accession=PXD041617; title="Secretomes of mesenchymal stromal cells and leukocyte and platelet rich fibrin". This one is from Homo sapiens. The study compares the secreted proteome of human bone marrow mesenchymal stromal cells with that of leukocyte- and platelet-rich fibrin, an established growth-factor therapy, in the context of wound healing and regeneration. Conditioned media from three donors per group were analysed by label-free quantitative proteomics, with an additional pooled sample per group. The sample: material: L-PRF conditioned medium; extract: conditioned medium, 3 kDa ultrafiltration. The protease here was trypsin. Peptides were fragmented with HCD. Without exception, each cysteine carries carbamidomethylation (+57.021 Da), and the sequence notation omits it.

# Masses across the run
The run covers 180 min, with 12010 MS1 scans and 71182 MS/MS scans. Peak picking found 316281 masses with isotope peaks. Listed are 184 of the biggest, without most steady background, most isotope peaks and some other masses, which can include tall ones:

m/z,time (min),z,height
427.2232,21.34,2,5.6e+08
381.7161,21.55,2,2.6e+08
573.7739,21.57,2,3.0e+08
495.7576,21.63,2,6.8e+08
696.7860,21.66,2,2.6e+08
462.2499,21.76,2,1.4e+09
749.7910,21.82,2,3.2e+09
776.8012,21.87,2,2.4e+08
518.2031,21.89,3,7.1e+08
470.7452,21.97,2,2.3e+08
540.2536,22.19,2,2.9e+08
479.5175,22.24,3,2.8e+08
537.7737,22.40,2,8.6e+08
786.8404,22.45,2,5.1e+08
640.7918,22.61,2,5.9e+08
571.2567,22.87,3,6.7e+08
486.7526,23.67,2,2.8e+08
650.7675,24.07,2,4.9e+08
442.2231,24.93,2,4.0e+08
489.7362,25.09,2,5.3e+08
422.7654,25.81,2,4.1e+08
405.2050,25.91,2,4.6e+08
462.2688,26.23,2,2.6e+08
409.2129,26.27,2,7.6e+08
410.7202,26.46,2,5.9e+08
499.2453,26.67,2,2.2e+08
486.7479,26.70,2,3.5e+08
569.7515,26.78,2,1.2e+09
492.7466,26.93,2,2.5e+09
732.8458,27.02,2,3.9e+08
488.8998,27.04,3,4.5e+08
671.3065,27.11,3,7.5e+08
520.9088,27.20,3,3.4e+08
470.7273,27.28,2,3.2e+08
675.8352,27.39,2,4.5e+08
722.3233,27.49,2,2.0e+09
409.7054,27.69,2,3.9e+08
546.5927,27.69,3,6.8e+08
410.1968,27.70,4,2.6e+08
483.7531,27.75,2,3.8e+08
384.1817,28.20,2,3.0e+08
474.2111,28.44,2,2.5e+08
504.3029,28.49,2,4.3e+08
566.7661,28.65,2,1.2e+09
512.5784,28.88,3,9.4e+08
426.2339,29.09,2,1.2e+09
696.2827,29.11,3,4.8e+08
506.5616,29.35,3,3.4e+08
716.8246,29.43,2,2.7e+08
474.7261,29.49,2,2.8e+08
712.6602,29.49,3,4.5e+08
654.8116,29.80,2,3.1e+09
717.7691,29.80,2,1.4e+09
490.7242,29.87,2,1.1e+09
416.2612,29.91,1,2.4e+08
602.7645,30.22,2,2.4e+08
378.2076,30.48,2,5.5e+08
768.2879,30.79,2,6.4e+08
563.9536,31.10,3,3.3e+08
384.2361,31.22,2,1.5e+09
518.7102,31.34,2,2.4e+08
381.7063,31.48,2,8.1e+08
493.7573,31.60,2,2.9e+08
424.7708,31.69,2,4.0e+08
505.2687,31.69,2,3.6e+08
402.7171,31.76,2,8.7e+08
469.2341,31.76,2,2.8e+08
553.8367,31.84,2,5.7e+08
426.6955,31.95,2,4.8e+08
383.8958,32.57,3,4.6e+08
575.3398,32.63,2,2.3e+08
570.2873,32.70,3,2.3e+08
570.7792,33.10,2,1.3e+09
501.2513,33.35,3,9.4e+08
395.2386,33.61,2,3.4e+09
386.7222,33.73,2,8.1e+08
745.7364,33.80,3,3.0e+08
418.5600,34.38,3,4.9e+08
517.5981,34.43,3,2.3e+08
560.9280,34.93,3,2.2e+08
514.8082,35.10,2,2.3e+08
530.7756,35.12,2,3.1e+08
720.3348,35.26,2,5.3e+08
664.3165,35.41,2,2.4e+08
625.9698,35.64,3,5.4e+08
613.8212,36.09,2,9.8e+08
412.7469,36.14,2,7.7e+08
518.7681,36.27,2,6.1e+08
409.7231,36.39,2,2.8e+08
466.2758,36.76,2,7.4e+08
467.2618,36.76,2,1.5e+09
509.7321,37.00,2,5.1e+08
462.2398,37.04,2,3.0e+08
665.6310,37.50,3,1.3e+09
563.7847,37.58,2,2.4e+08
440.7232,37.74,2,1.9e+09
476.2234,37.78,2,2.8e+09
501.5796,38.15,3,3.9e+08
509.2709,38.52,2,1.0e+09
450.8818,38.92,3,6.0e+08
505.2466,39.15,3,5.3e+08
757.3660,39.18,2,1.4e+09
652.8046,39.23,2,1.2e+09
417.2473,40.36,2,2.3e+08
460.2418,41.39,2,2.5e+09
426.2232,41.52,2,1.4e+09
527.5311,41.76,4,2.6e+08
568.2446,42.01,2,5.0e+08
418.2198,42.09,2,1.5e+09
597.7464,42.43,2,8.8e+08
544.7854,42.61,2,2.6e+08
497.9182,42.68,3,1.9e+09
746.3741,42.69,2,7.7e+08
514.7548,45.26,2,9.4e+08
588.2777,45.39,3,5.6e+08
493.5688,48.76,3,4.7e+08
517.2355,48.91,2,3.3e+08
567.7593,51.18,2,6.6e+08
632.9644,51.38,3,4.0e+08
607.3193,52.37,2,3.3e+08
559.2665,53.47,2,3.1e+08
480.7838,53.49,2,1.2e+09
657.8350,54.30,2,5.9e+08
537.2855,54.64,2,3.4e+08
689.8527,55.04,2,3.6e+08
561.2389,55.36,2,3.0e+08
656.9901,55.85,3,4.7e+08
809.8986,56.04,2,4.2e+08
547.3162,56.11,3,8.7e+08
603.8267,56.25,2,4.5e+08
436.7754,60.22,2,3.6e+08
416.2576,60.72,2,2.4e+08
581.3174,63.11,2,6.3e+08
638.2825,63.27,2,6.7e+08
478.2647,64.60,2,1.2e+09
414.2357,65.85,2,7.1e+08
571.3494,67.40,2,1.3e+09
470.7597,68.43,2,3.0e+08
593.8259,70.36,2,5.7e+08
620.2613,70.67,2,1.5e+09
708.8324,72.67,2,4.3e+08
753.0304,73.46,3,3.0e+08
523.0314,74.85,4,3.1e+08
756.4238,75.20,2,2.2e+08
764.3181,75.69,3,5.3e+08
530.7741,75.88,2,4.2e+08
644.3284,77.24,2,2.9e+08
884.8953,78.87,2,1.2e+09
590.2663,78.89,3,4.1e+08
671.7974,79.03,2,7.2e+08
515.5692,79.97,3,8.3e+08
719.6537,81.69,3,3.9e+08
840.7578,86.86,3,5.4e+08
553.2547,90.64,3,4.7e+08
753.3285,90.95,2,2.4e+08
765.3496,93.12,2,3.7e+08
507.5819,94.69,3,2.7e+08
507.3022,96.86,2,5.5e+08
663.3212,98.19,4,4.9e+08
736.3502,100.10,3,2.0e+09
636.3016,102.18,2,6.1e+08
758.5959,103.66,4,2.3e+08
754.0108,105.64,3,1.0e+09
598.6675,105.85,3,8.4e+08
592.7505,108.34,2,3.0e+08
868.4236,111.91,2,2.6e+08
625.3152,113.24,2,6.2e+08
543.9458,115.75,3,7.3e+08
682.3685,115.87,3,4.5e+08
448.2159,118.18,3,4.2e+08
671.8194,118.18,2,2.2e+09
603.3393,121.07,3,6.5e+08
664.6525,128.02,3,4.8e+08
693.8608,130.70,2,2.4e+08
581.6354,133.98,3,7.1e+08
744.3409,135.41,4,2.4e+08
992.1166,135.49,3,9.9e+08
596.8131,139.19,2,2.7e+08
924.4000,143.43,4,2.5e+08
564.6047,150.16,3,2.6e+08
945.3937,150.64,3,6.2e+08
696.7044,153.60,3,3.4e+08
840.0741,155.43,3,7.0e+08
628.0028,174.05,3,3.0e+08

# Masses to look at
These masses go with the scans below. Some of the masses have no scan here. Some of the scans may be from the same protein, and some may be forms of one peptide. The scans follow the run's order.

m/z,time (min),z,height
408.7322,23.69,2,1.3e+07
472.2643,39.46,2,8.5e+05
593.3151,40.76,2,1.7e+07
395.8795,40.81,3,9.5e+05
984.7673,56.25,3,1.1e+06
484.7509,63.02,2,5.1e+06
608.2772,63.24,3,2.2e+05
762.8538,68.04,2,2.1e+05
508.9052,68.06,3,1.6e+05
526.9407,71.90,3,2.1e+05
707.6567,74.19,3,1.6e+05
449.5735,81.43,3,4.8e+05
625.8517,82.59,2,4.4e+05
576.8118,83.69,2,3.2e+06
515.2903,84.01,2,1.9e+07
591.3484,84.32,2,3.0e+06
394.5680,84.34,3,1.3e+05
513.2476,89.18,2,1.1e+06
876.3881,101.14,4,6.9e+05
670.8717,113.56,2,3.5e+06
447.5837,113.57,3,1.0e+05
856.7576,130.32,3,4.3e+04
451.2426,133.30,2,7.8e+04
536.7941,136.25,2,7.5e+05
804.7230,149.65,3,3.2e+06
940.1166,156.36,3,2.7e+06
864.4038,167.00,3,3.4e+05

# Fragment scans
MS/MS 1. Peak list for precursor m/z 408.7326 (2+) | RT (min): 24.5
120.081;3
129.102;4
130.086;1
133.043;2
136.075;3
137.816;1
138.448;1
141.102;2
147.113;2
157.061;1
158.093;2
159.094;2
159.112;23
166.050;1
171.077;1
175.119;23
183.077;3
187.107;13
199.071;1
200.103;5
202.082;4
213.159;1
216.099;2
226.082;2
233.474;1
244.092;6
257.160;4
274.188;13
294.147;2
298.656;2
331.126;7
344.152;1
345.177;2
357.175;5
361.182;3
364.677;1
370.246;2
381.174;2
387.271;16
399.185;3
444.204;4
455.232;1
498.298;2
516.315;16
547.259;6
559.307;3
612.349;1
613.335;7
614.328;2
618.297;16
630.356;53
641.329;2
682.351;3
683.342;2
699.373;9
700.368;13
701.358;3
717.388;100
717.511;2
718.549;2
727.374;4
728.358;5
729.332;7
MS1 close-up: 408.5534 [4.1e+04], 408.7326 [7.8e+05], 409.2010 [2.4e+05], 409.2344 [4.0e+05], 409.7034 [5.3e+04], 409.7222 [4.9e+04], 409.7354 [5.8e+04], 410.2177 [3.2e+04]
Peaks accounted for: 717.39: y6, 630.36: y5, 159.11: a2, 175.12: y1, 516.32: y4, 387.27: y3, 274.19: y2, 187.11: b2, 700.37: y6-NH3, 699.37: y6-H2O, 331.13: int. SNE, 613.34: y5-NH3, 244.09: int. NE, 357.18: int. NEI, 202.08: int. SN, 257.16: y2-NH3, 370.25: y3-NH3, 216.10: int. NE-CO, 498.30: y4-H2O, 158.09: y1-NH3, 226.08: int. NE-H2O, 612.35: y5-H2O, 213.16: int. IV
What it could be:
1. VSNEIVR, 0.99

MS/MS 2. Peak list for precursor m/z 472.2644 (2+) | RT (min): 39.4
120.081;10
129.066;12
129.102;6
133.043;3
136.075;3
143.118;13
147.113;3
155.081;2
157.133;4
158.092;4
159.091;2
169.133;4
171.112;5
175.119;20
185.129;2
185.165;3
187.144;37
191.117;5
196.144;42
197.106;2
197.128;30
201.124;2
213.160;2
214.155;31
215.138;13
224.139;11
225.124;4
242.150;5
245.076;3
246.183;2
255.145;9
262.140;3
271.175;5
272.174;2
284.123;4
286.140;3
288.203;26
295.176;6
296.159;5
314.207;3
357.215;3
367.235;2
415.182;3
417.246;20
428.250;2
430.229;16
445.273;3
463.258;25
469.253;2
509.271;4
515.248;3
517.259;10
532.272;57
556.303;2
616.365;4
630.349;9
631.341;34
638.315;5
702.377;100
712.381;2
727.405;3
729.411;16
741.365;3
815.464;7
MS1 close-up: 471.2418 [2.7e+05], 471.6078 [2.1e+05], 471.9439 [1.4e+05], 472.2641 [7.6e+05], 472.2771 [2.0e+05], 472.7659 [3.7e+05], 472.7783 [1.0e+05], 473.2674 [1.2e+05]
Peaks accounted for: 702.38: y6, 532.27: y4, 631.34: y5, 214.16: a2, 288.20: y2, 463.26: p-H2O++, 175.12: y1, 417.25: y3, 143.12: int. AV-CO, 224.14: b2-H2O, 815.46: y7, 295.18: b3-H2O, 242.15: b2, 296.16: b3-NH3, 171.11: int. AV, 638.32: b6-H2O, 271.18: y2-NH3, 225.12: b2-NH3, 509.27: b5-H2O, 157.13: int. IA-CO, 158.09: y1-NH3, 245.08: int. DE, 286.14: int. AVD, 515.25: y4-NH3, 415.18: int. AVDE, 185.13: int. IA
What it could be:
1. QIAVDEIR, 0.99

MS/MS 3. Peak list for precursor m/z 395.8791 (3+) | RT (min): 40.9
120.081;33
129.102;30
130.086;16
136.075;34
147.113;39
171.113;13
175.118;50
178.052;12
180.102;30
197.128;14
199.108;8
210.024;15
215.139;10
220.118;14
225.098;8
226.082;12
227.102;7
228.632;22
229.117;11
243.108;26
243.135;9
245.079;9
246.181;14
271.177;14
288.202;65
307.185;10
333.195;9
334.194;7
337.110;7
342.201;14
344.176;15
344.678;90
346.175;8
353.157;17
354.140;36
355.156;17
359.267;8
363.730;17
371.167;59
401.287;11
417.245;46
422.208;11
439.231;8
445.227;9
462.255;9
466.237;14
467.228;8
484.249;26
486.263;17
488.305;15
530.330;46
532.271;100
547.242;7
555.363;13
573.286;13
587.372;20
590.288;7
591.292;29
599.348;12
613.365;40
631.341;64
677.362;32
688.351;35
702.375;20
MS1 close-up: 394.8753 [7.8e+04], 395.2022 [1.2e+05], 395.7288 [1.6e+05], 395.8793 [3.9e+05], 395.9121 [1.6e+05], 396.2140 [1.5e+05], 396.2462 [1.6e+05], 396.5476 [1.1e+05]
Compared with scan 2, this peptide measures about 242.10 Da heavier. The peaks in common include that scan's y1, y2, y3, y4, y5 and y6. Moved by the same mass: scan 2's b2 to 484.25 (b4 here).
Peaks accounted for: 532.27: y4, 288.20: y2, 631.34: y5, 371.17: b3, 175.12: y1, 417.25: y3, 354.14: b3-NH3, 484.25: b4, 243.11: b2, 702.38: y6, 353.16: b3-H2O, 271.18: y2-NH3, 466.24: b4-H2O, 226.08: b2-NH3, 225.10: b2-H2O, 467.23: b4-NH3
What it could be:
1. QNQIAVDEIR, 0.99

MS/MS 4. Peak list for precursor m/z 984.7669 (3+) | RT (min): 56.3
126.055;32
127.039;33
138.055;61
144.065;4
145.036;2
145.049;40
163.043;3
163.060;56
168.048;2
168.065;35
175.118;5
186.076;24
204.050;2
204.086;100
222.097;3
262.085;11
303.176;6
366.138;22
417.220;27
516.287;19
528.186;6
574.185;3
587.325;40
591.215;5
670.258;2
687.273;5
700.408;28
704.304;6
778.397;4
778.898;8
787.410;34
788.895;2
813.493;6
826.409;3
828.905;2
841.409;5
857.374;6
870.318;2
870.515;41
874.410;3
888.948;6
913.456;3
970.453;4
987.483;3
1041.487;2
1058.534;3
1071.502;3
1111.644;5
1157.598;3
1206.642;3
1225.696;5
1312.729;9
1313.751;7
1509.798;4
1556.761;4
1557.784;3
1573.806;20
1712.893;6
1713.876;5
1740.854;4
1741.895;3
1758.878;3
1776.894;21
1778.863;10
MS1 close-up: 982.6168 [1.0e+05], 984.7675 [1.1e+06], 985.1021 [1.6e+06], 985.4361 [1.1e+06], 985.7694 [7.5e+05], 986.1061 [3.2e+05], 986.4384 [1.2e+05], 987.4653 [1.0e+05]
Peaks accounted for: 204.09: HexNAc, 138.06: HexNAc fragment, 870.52: y8, 587.33: y5, 168.07: HexNAc-2H2O, 787.41: Y0++, 700.41: y6, 417.22: y3, 186.08: HexNAc-H2O, 366.14: HexHexNAc, 1776.89: Y1, 1573.81: Y0, 516.29: y4, 262.09: b2, 1312.73: y12, 857.37: b8-NH3, 813.49: y7, 888.95: Y1++, 704.30: b6, 528.19: Hex2HexNAc, 303.18: y2, 687.27: b6-NH3, 591.22: b5, 1225.70: y11, 1111.64: y10, 175.12: y1, 144.07: HexNAc fragment, 970.45: b9-NH3, 987.48: b9, 574.19: b5-NH3, 1071.50: Y3++, 1157.60: b11, 1058.53: b10, 874.41: b8
What it could be:
1. N[Glycan:HexNAc2Hex6]M[Oxidation]SNQLGLLAVNQR, 0.90

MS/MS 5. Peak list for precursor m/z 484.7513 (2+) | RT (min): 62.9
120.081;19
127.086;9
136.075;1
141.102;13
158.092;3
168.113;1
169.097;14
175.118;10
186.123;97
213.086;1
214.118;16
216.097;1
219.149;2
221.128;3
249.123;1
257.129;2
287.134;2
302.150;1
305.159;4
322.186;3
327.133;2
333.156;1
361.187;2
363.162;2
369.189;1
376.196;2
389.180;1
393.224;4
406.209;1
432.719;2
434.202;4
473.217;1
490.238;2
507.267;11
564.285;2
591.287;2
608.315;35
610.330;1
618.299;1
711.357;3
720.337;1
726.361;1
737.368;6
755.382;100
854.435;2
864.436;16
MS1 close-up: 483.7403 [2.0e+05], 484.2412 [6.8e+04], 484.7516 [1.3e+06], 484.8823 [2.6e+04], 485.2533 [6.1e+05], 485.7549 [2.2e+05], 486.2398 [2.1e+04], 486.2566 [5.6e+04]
Peaks accounted for: 755.38: y6, 186.12: a2, 608.32: y5, 120.08: immonium F, 214.12: b2, 507.27: y4, 175.12: y1, 737.37: y6-H2O, 434.20: int. FTNA, 393.22: y3, 305.16: y2-NH3, 221.13: int. FT-CO, 322.19: y2, 158.09: y1-NH3, 361.19: b3, 490.24: y4-NH3, 591.29: y5-NH3, 287.13: int. TNA, 376.20: y3-NH3, 333.16: int. NAF, 249.12: int. FT, 216.10: int. TN, 369.19: y6-H2O++
What it could be:
1. NVFTNAFR, 0.99

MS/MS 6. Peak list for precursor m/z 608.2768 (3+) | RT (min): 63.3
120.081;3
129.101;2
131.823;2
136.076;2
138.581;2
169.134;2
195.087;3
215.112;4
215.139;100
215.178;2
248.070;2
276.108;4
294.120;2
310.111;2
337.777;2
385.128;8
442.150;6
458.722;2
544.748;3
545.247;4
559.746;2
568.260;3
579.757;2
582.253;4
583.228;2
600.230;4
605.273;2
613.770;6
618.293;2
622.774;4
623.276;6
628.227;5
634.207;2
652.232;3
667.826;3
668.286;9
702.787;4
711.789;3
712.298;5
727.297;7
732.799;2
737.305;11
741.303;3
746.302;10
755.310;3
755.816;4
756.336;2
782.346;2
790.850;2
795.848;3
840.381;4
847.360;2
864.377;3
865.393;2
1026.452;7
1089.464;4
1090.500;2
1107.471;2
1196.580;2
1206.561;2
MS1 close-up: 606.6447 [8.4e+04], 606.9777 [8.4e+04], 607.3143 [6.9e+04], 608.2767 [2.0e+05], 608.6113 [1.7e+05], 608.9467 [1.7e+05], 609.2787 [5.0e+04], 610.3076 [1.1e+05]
Peaks accounted for: 215.14: b2, 120.08: immonium F
What it could be:
1. TLVSGLFM[Oxidation]ECFCFVP, 0.25

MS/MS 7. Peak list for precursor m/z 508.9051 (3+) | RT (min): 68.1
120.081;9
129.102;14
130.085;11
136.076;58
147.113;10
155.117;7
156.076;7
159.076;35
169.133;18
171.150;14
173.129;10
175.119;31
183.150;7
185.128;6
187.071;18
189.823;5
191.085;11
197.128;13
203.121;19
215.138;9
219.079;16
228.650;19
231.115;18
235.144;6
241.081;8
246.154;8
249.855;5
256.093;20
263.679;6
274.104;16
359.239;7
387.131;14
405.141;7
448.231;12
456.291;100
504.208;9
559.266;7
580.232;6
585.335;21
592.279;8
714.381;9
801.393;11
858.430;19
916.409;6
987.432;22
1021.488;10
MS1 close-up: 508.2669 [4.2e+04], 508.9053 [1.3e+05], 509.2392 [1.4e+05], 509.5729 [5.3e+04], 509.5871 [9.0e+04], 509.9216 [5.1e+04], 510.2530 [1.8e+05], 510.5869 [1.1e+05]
Peaks accounted for: 456.29: y4, 136.08: immonium Y, 159.08: a2, 175.12: y1, 585.34: y5, 256.09: b3-H2O, 858.43: y8, 203.12: int. MV-CO, 228.65: y4++, 231.12: int. MV, 187.07: b2, 274.10: b3, 219.08: int. SM, 387.13: b4-H2O, 191.09: int. SM-CO, 1021.49: y9, 714.38: y6, 504.21: b5, 246.15: y2, 405.14: b4, 359.24: y3, 185.13: int. LA
What it could be:
1. DASMVYGSEEPLAR, 0.99

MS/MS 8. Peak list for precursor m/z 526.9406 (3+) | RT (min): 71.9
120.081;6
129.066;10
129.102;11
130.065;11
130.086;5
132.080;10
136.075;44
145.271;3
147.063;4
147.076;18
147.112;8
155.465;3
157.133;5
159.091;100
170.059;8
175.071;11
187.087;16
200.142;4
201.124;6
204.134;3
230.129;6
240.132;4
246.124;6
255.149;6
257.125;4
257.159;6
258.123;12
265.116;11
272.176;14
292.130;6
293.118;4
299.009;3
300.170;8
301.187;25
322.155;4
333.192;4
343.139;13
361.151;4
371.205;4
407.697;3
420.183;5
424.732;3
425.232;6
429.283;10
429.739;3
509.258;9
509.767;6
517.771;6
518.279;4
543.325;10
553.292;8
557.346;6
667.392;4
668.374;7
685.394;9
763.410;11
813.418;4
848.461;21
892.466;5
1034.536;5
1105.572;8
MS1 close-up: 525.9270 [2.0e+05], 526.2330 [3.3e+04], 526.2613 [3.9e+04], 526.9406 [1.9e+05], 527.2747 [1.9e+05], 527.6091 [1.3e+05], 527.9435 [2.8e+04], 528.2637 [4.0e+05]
Peaks accounted for: 159.09: immonium W, 136.08: immonium Y, 301.19: y3, 848.46: y7, 147.08: a2, 272.18: int. WL-CO, 343.14: b3-H2O, 258.12: int. AW, 175.07: b2, 129.10: y1-H2O, 429.28: y4, 509.26: y8-NH3++, 685.39: y6, 553.29: y9++, 300.17: int. WL, 147.11: y1, 1105.57: y9, 668.37: y6-NH3, 517.77: y8++, 292.13: int. YQ, 230.13: int. AW-CO, 257.16: int. QK, 557.35: y5, 420.18: int. YQQ, 1034.54: y8, 130.09: y1-NH3, 371.21: int. WLA, 257.13: int. QQ, 361.15: b3, 204.13: y2, 424.73: y7++
What it could be:
1. SSWLAWYQQKPGK, 0.99

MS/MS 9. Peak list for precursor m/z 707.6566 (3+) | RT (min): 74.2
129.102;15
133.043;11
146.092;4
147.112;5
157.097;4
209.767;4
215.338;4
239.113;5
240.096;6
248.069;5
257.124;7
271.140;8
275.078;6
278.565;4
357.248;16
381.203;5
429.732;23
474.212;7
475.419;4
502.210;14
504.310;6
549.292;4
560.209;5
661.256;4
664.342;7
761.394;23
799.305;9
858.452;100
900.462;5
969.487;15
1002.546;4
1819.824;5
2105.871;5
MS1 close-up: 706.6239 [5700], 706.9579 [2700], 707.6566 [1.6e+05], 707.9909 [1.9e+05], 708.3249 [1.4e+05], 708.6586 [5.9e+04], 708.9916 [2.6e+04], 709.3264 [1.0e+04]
Peaks accounted for: 858.45: y7, 429.73: y7++, 761.39: y6, 357.25: y3, 969.49: y8-NH3, 129.10: a2, 502.21: int. PPCF, 133.04: immonium C(cam), 271.14: b3, 257.12: int. QQ, 664.34: y5, 504.31: y4, 275.08: int. NC, 248.07: int. SC, 147.11: y1, 381.20: y6++, 560.21: b5, 157.10: b2, 661.26: b6
What it could be:
1. GVNCETSCVQQPPCFPLK, 0.99

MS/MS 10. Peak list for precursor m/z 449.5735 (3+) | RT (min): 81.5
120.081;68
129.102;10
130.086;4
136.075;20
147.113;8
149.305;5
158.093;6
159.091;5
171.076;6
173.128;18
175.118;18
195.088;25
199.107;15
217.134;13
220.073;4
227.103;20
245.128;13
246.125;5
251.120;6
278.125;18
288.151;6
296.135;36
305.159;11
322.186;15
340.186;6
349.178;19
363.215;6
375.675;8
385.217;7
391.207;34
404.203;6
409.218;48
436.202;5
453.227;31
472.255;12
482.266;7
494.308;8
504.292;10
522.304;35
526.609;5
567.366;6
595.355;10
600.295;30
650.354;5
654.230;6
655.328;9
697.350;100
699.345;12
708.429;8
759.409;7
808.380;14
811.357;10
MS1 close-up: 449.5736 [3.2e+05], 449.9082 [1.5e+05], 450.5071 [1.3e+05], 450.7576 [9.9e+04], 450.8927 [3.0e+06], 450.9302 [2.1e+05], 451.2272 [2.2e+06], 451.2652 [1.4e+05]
Peaks accounted for: 697.35: y5, 120.08: immonium F, 409.22: b4, 296.14: b3, 522.30: b5, 391.21: b4-H2O, 453.23: y3, 600.30: y4, 195.09: b2, 349.18: y5++, 278.13: b3-H2O, 175.12: y1, 322.19: y2, 808.38: y6-NH3, 245.13: int. PF, 217.13: int. PF-CO, 305.16: y2-NH3, 504.29: b5-H2O, 494.31: a5, 158.09: y1-NH3, 650.35: b6, 436.20: y3-NH3
What it could be:
1. GHTLIQPFMFR, 0.99

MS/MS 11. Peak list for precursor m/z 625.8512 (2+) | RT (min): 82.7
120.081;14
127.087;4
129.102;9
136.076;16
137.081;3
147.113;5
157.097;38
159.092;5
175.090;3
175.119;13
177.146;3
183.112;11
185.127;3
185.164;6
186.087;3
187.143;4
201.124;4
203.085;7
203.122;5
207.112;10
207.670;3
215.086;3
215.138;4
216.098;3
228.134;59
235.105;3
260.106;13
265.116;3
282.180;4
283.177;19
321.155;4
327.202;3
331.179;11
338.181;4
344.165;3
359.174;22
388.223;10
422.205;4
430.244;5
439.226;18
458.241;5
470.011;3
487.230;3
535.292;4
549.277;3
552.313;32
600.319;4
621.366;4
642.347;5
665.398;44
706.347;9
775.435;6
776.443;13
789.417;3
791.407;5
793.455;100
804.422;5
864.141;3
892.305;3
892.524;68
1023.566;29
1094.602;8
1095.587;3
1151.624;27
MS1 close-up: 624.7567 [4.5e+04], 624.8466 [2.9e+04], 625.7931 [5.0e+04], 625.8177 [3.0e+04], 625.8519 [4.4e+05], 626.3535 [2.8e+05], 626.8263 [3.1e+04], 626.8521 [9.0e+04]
Peaks accounted for: 793.46: y6, 892.52: y7, 228.13: b3, 665.40: y5, 157.10: b2, 552.31: y4, 1023.57: y8, 1151.62: y10, 359.17: b4, 439.23: y3, 136.08: immonium Y, 175.12: y1, 260.11: int. GAM, 331.18: a4, 388.22: y6-H2O++, 129.10: a2, 1094.60: y9, 203.09: int. AM, 458.24: b5, 215.14: int. IT, 187.14: int. IT-CO, 422.21: y3-NH3, 321.16: y2-NH3, 535.29: y4-NH3, 338.18: y2, 265.12: int. TY, 175.09: int. AM-CO
What it could be:
1. VGAMVQIITYR, 0.99

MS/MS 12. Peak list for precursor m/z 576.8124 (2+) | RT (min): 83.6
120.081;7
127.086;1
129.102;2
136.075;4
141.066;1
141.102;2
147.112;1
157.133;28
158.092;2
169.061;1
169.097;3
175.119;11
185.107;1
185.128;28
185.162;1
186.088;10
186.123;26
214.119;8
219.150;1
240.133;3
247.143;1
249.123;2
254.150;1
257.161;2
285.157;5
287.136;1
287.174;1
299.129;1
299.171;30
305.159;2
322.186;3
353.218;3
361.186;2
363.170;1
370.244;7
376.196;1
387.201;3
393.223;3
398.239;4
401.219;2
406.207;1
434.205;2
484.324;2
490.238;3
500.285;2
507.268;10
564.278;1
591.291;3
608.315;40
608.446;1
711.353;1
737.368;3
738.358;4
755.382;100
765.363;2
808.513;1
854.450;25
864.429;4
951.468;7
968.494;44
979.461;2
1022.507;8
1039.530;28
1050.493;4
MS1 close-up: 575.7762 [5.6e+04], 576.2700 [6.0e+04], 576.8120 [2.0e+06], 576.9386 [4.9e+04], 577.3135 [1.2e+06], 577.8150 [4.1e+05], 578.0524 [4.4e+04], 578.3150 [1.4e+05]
Relative to scan 5, this peptide measures about 184.12 Da heavier. The peaks in common include scan 5's y1, y2, y3, y4, y5 and y6. Moved by the same mass: that scan's b2 to 398.24 (b4 here).
Peaks accounted for: 755.38: y6, 968.49: y8, 608.32: y5, 299.17: b3, 185.13: b2, 1039.53: y9, 157.13: a2, 186.12: int. NV-CO, 854.45: y7, 175.12: y1, 186.09: int. AN, 507.27: y4, 1022.51: y9-NH3, 214.12: int. NV, 951.47: y8-NH3, 120.08: immonium F, 370.24: a4, 285.16: int. ANV, 738.36: y6-NH3, 398.24: b4, 322.19: y2, 737.37: y6-H2O, 490.24: y4-NH3, 393.22: y3, 591.29: y5-NH3, 305.16: y2-NH3, 361.19: int. NVF, 434.21: int. FTNA, 158.09: y1-NH3, 249.12: int. FT, 287.14: int. TNA, 247.14: int. VF, 376.20: y3-NH3, 219.15: int. VF-CO
What it could be:
1. IANVFTNAFR, 0.99

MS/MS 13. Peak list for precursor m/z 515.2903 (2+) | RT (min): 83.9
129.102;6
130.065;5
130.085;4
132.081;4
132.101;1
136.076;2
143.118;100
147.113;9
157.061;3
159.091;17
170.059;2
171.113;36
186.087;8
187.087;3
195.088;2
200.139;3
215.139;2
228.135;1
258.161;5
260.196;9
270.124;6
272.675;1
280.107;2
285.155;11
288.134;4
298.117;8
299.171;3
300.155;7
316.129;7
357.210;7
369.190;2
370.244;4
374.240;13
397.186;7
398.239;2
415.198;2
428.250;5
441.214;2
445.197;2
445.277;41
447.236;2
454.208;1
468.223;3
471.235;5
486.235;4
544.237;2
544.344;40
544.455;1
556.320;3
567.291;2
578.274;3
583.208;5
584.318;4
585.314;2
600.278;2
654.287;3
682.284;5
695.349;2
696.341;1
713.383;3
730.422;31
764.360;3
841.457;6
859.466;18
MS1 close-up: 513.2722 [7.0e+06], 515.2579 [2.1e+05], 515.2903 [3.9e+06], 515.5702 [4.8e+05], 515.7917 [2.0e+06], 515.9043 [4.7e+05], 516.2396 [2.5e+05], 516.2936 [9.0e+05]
Peaks accounted for: 143.12: a2, 445.28: y4, 544.34: y5, 171.11: b2, 730.42: y6, 859.47: y7, 159.09: immonium W, 374.24: y3, 285.16: int. VAN, 147.11: y1, 260.20: y2, 298.12: int. EW-H2O, 186.09: int. AN, 397.19: int. EWV-H2O, 357.21: y3-NH3, 300.16: b3, 316.13: int. EW, 129.10: y1-H2O, 841.46: y7-H2O, 471.24: int. WVAN, 428.25: y4-NH3, 486.24: b4, 288.13: int. EW-CO, 130.09: y1-NH3, 200.14: int. NI-CO, 468.22: b4-H2O, 299.17: int. ANI, 398.24: int. VANI, 415.20: int. EWV, 567.29: b5-H2O, 228.14: int. NI, 272.68: y5++
What it could be:
1. GLEWVANIK, 0.99

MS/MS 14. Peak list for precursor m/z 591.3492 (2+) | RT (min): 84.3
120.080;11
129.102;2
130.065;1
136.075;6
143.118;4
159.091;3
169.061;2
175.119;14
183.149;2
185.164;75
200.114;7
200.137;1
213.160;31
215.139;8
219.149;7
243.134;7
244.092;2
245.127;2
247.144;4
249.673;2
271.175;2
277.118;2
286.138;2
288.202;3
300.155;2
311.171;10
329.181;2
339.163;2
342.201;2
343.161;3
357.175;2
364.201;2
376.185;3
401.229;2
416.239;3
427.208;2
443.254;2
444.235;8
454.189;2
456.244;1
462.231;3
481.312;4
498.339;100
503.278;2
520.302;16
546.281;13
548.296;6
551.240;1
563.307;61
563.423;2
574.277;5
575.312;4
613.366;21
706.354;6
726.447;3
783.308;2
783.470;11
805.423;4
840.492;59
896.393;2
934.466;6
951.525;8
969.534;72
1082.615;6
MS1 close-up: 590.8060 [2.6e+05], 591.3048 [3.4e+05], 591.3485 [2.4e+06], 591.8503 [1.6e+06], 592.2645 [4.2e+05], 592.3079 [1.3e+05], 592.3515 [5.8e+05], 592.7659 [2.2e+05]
Peaks accounted for: 498.34: y4, 185.16: a2, 969.53: y9, 840.49: y8, 213.16: b2, 613.37: y5, 175.12: y1, 783.47: y7, 951.53: y9-H2O, 215.14: int. LE-CO, 243.13: int. LE, 1082.62: y10, 481.31: y4-NH3, 726.45: y6, 288.20: y2, 343.16: int. GGID, 357.18: int. LEGG, 244.09: int. EGG, 300.16: int. LEG, 342.20: b3, 271.18: y2-NH3, 286.14: int. GID, 456.24: b5
What it could be:
1. VLEGGIDPILR, 0.99

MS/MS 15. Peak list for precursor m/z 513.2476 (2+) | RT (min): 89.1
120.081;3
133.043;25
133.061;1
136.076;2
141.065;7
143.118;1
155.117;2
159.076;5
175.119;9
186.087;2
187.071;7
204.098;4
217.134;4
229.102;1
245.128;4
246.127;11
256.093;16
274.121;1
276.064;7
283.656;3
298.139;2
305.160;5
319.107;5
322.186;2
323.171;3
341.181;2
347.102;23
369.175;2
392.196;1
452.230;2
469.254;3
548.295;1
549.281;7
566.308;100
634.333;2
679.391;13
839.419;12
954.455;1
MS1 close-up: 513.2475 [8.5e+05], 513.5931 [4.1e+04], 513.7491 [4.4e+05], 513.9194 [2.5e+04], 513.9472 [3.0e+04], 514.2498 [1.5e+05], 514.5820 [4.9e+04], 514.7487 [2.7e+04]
Peaks accounted for: 566.31: y4, 133.04: immonium C(cam), 347.10: b3, 679.39: y5, 839.42: y6, 246.13: int. CI-CO, 175.12: y1, 549.28: y4-NH3, 187.07: b2, 276.06: int. DC, 319.11: a3, 305.16: y2-NH3, 159.08: a2, 217.13: int. PF-CO, 245.13: int. PF, 120.08: immonium F, 469.25: y3, 283.66: y4++, 322.19: y2, 452.23: y3-NH3, 954.46: y7, 392.20: int. PFF, 548.30: y4-H2O, 274.12: int. CI
What it could be:
1. ADCIPFFR, 0.99

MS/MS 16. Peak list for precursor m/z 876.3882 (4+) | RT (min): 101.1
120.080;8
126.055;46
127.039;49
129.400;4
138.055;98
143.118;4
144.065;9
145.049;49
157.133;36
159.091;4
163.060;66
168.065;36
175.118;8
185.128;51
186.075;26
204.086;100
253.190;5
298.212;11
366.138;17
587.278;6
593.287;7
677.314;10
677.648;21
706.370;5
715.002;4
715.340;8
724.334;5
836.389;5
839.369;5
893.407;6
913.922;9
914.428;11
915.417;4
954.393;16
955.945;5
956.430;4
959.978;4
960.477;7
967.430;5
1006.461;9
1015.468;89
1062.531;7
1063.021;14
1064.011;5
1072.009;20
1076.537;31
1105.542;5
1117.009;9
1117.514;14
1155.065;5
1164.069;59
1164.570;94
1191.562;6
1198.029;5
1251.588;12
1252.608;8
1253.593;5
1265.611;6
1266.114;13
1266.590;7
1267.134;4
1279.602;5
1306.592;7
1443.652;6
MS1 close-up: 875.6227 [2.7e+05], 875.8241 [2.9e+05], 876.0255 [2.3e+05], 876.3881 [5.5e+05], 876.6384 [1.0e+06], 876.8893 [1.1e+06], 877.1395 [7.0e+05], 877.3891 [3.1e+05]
Peaks accounted for: 204.09: HexNAc, 138.06: HexNAc fragment, 1164.57: Y1++ 13C, 1164.07: Y1++, 185.13: b2, 168.07: HexNAc-2H2O, 157.13: a2, 186.08: HexNAc-H2O, 366.14: HexHexNAc, 1266.11: Y2++ 13C, 1251.59: b11, 914.43: y15++ 13C, 298.21: b3, 144.07: HexNAc fragment, 913.92: y15++, 120.08: immonium F, 175.12: y1, 1062.53: Y0++, 1265.61: Y2++, 587.28: int. PFDNL
What it could be:
1. ALLPFDNLHDDPCLLTN[Glycan:HexNAc2Hex6]R, 0.90

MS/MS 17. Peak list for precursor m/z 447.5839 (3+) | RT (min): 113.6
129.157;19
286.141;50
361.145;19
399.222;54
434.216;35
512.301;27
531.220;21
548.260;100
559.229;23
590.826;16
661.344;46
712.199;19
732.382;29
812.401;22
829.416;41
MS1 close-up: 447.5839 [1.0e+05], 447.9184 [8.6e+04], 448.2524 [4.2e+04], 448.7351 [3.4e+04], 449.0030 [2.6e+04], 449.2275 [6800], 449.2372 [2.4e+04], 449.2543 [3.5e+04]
Peaks accounted for: 548.26: y4, 399.22: b4, 286.14: int. GLD, 661.34: y5, 434.22: y3, 732.38: y6, 512.30: b5, 812.40: y7-NH3
What it could be:
1. IGLDLPALNMQR, 0.99

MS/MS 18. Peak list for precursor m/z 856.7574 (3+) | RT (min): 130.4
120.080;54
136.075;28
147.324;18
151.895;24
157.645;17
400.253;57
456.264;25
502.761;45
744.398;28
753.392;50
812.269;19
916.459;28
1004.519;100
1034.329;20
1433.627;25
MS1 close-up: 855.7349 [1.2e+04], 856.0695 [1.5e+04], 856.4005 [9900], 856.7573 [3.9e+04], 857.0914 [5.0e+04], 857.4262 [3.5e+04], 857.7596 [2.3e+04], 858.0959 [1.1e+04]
Peaks accounted for: 1004.52: y9, 400.25: y4, 120.08: immonium F, 753.39: b6, 502.76: y9++, 136.08: immonium Y, 916.46: b7, 744.40: y7, 456.26: b3, 1433.63: b12-H2O
What it could be:
1. RWLPAEYEDGFSLPYGWTPGVK, 0.90

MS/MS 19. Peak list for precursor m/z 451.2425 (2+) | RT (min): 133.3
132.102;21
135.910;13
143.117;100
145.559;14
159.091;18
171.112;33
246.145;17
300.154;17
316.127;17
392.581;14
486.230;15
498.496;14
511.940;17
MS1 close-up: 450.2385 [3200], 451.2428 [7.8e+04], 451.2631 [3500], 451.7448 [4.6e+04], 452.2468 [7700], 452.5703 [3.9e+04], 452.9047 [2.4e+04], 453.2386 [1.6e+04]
Relative to scan 13, this peptide measures about 128.10 Da lighter. Recurring here: that scan's b2, b3 and b4. Shifted by that mass: that scan's y2 to 132.10 (y1 here), y3 to 246.15 (y2 here).
Peaks accounted for: 143.12: a2, 171.11: b2, 132.10: y1, 159.09: immonium W, 316.13: int. EW, 246.15: y2, 300.15: b3, 486.23: b4
What it could be:
1. GLEWVANI, 0.98

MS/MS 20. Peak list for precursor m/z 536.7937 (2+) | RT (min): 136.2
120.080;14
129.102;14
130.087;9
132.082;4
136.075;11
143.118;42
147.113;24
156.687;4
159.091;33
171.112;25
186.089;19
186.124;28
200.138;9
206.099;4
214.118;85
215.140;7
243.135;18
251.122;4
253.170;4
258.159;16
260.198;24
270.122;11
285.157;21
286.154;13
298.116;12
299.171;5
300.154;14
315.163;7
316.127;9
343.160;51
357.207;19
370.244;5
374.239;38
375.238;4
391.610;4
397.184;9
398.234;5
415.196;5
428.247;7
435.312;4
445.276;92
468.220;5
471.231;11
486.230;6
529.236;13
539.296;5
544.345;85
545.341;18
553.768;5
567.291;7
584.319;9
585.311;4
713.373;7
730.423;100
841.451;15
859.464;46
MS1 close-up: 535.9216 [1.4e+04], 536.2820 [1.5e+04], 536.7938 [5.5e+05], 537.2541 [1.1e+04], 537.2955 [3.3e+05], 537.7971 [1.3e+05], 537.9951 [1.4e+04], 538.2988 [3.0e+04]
Against scan 13, this peptide measures about 43.01 Da heavier. Shared peaks include scan 13's y1, y2, y3, y4, y5, y6 and y7. Shifted by that mass: that scan's b2 to 214.12, b3 to 343.16, b4 to 529.24.
Peaks accounted for: 730.42: y6, 445.28: y4, 214.12: b2, 544.35: y5, 343.16: b3, 859.46: y7, 143.12: int. VA-CO, 374.24: y3, 159.09: immonium W, 186.12: a2, 171.11: int. VA, 147.11: y1, 260.20: y2, 285.16: int. VAN, 186.09: int. AN, 243.14: int. LE, 258.16: int. WV-CO, 841.45: y7-H2O, 129.10: y1-H2O, 286.15: int. WV, 529.24: b4, 298.12: int. EW-H2O, 471.23: int. WVAN, 316.13: int. EW, 397.18: int. EWV-H2O, 130.09: y1-NH3, 315.16: a3, 428.25: y4-NH3, 215.14: int. LE-CO, 299.17: int. ANI, 415.20: int. EWV
What it could be:
1. [Carbamyl]-GLEWVANIK, 0.90

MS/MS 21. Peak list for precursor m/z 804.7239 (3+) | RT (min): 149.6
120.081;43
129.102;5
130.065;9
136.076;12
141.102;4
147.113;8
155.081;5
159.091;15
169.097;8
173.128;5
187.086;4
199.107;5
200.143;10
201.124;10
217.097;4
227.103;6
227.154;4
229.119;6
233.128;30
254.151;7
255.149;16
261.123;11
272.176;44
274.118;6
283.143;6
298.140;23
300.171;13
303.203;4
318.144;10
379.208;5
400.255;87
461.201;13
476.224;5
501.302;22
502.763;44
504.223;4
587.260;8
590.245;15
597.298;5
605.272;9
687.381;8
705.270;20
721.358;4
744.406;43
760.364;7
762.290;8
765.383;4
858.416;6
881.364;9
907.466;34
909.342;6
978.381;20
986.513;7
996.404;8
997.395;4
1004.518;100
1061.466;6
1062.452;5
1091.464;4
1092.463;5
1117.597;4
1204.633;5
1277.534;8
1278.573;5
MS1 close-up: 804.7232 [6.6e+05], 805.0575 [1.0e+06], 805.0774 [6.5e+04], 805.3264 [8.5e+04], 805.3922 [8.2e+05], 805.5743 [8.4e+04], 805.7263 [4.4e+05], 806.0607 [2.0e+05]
Relative to scan 18, this peptide measures about 156.10 Da lighter. Recurring here: scan 18's y4, y7, y9 and y9++. Shifted by that mass: scan 18's b3 to 300.17 (b2 here), b6 to 597.30 (b5 here), b7 to 760.36 (b6 here).
Peaks accounted for: 1004.52: y9, 400.26: y4, 272.18: a2, 502.76: y9++, 744.41: y7, 120.08: immonium F, 907.47: y8, 233.13: int. PY-CO, 298.14: int. PAE, 501.30: y5, 705.27: int. PAEYED, 590.25: int. PAEYE, 159.09: immonium W, 461.20: int. PAEY, 300.17: b2, 136.08: immonium Y, 261.12: int. PY, 318.14: int. PYG, 201.12: int. SL, 605.27: int. PYGWT, 147.11: y1, 687.38: y6, 169.10: int. PA, 1277.53: b11-H2O, 760.36: b6, 254.15: int. PGV, 986.51: y9-H2O, 379.21: b3-H2O, 1204.63: y11, 155.08: int. PG, 199.11: int. TP, 129.10: y1-H2O, 597.30: b5, 173.13: int. SL-CO, 141.10: int. PA-CO, 1117.60: y10, 504.22: int. PYGW, 303.20: y3
What it could be:
1. WLPAEYEDGFSLPYGWTPGVK, 0.99

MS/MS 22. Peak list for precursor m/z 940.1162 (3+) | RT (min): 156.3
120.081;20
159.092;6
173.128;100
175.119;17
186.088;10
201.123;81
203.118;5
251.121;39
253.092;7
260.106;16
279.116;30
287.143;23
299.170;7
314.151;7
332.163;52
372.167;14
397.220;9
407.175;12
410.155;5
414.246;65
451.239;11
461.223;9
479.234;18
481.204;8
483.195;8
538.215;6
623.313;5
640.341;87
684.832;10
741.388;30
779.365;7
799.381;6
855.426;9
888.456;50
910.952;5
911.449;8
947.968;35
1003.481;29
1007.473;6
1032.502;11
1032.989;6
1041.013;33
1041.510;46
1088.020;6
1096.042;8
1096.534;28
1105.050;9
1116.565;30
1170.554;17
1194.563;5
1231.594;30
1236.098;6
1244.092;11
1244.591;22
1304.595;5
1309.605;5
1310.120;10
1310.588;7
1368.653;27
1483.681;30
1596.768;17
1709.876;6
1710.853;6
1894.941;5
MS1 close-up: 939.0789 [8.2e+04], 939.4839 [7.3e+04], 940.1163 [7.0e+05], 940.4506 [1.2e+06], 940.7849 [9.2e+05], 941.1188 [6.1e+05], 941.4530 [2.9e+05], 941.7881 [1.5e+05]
Peaks accounted for: 173.13: a2, 640.34: y6, 201.12: b2, 414.25: y4, 332.16: b3, 888.46: y8, 1041.51: y18++ 13C, 251.12: int. MF-CO, 947.97: y17++, 1041.01: y18++, 741.39: y7, 1483.68: y13, 279.12: int. MF, 1116.57: y10, 1231.59: y11, 1003.48: y9, 1368.65: y12, 1244.59: y21++ 13C, 120.08: immonium F, 479.23: b4, 1170.55: y20++, 1596.77: y14, 175.12: y1, 260.11: int. MQ, 372.17: int. QWG, 407.18: int. FMQ, 451.24: a4, 1244.09: y21++, 1032.50: y18-NH3++, 684.83: y12++, 186.09: int. GQ, 855.43: y15++, 397.22: y4-NH3, 461.22: b4-H2O, 911.45: y16-NH3++ 13C, 481.20: int. LDHD, 314.15: b3-H2O, 299.17: int. GQL, 253.09: int. DH, 159.09: immonium W, 538.22: int. MFMQ, 623.31: y6-NH3, 410.16: int. MFM, 1309.61: y22++, 1894.94: y17, 910.95: y16-NH3++
What it could be:
1. SLMFMQWGQLLDHDLDFTPEPAAR, 0.99

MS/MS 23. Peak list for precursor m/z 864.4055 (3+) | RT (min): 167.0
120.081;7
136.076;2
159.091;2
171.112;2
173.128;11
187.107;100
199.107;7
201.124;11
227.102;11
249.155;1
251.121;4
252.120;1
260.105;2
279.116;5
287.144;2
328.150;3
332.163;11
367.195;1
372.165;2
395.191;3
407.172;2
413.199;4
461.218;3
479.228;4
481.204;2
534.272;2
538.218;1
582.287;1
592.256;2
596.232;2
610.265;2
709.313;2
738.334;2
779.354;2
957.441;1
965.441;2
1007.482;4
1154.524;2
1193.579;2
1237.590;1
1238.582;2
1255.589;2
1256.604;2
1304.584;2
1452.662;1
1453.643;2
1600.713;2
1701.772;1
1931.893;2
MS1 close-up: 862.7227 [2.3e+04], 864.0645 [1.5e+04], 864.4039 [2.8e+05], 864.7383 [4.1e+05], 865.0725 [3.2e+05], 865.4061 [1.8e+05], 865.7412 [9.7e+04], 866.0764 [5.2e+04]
Against scan 22, the neutral mass is about 227.13 Da lighter. Shared peaks include that scan's b2, b3 and b4. Moved by the same mass: scan 22's y4 to 187.11 (y2 here), y6 to 413.20 (y4 here).
Peaks accounted for: 187.11: y2, 227.10: int. PE, 173.13: a2, 201.12: b2, 332.16: b3, 199.11: int. TP, 120.08: immonium F, 279.12: int. MF, 413.20: y4, 251.12: int. MF-CO, 479.23: b4, 395.19: y4-H2O, 328.15: int. TPE, 461.22: b4-H2O, 481.20: int. LDHD, 260.11: int. MQ, 372.17: int. QWG, 592.26: b5-H2O, 159.09: immonium W, 407.17: int. FMQ, 738.33: b6, 610.27: b5, 171.11: int. TP-CO, 957.44: b16-NH3++, 538.22: int. MFMQ
What it could be:
1. SLMFMQWGQLLDHDLDFTPEPA, 0.90

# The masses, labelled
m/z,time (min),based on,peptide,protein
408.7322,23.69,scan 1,VSNEIVR,MPO
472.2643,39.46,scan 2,QIAVDEIR,MPO
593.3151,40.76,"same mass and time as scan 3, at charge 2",QNQIAVDEIR,MPO
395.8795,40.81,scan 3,QNQIAVDEIR,MPO
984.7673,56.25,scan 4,N[Glycan:HexNAc2Hex6]M[Oxidation]SNQLGLLAVNQR,MPO
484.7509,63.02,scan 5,NVFTNAFR,MPO
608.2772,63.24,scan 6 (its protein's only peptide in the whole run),TLVSGLFM[Oxidation]ECFCFVP (only a guess),"ZRANB3, if the peptide is right (rests on one peptide)"
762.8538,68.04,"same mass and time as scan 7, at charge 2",DASMVYGSEEPLAR,MPO
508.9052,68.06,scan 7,DASMVYGSEEPLAR,MPO
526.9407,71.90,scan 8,SSWLAWYQQKPGK,IGKV1D-12 (or a close relative)
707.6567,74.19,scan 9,GVNCETSCVQQPPCFPLK,MPO
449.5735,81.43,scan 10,GHTLIQPFMFR,MPO
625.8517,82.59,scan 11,VGAMVQIITYR,MPO
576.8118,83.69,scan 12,IANVFTNAFR,MPO
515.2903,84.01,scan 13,GLEWVANIK,IGHV3-7
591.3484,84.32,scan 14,VLEGGIDPILR,MPO
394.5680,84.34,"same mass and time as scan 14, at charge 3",VLEGGIDPILR,MPO
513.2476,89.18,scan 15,ADCIPFFR,MPO
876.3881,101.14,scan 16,ALLPFDNLHDDPCLLTN[Glycan:HexNAc2Hex6]R,MPO (or a close relative)
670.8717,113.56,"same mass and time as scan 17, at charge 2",IGLDLPALNMQR,MPO
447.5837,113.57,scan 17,IGLDLPALNMQR,MPO
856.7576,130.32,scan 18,RWLPAEYEDGFSLPYGWTPGVK,MPO
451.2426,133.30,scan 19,GLEWVANI,IGHV3-7
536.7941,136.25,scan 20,[Carbamyl]-GLEWVANIK,IGHV3-7
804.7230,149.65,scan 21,WLPAEYEDGFSLPYGWTPGVK,MPO
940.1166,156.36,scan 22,SLMFMQWGQLLDHDLDFTPEPAAR,MPO
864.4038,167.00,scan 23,SLMFMQWGQLLDHDLDFTPEPA,MPO

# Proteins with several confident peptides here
- Scans 1, 2, 3, 4, 5, 7, 9, 10, 11, 12, 14, 15, 16, 17, 18, 21, 22 and 23: 18 peptides of Myeloperoxidase (MPO, P05164). These scans cover residues 197-218, 230-236, 249-272, 278-295, 307-314, 338-351, 355-368, 375-392, 450-460, 490-499, 501-511, 538-548, 560-569 and 579-590 of its 745 residues. 1 of the peptides could also come from a close relative.
- Scans 13, 19 and 20: 2 peptides of Immunoglobulin heavy variable 3-7 (IGHV3-7, P01780). These scans cover residues 63-71 of its 117 residues.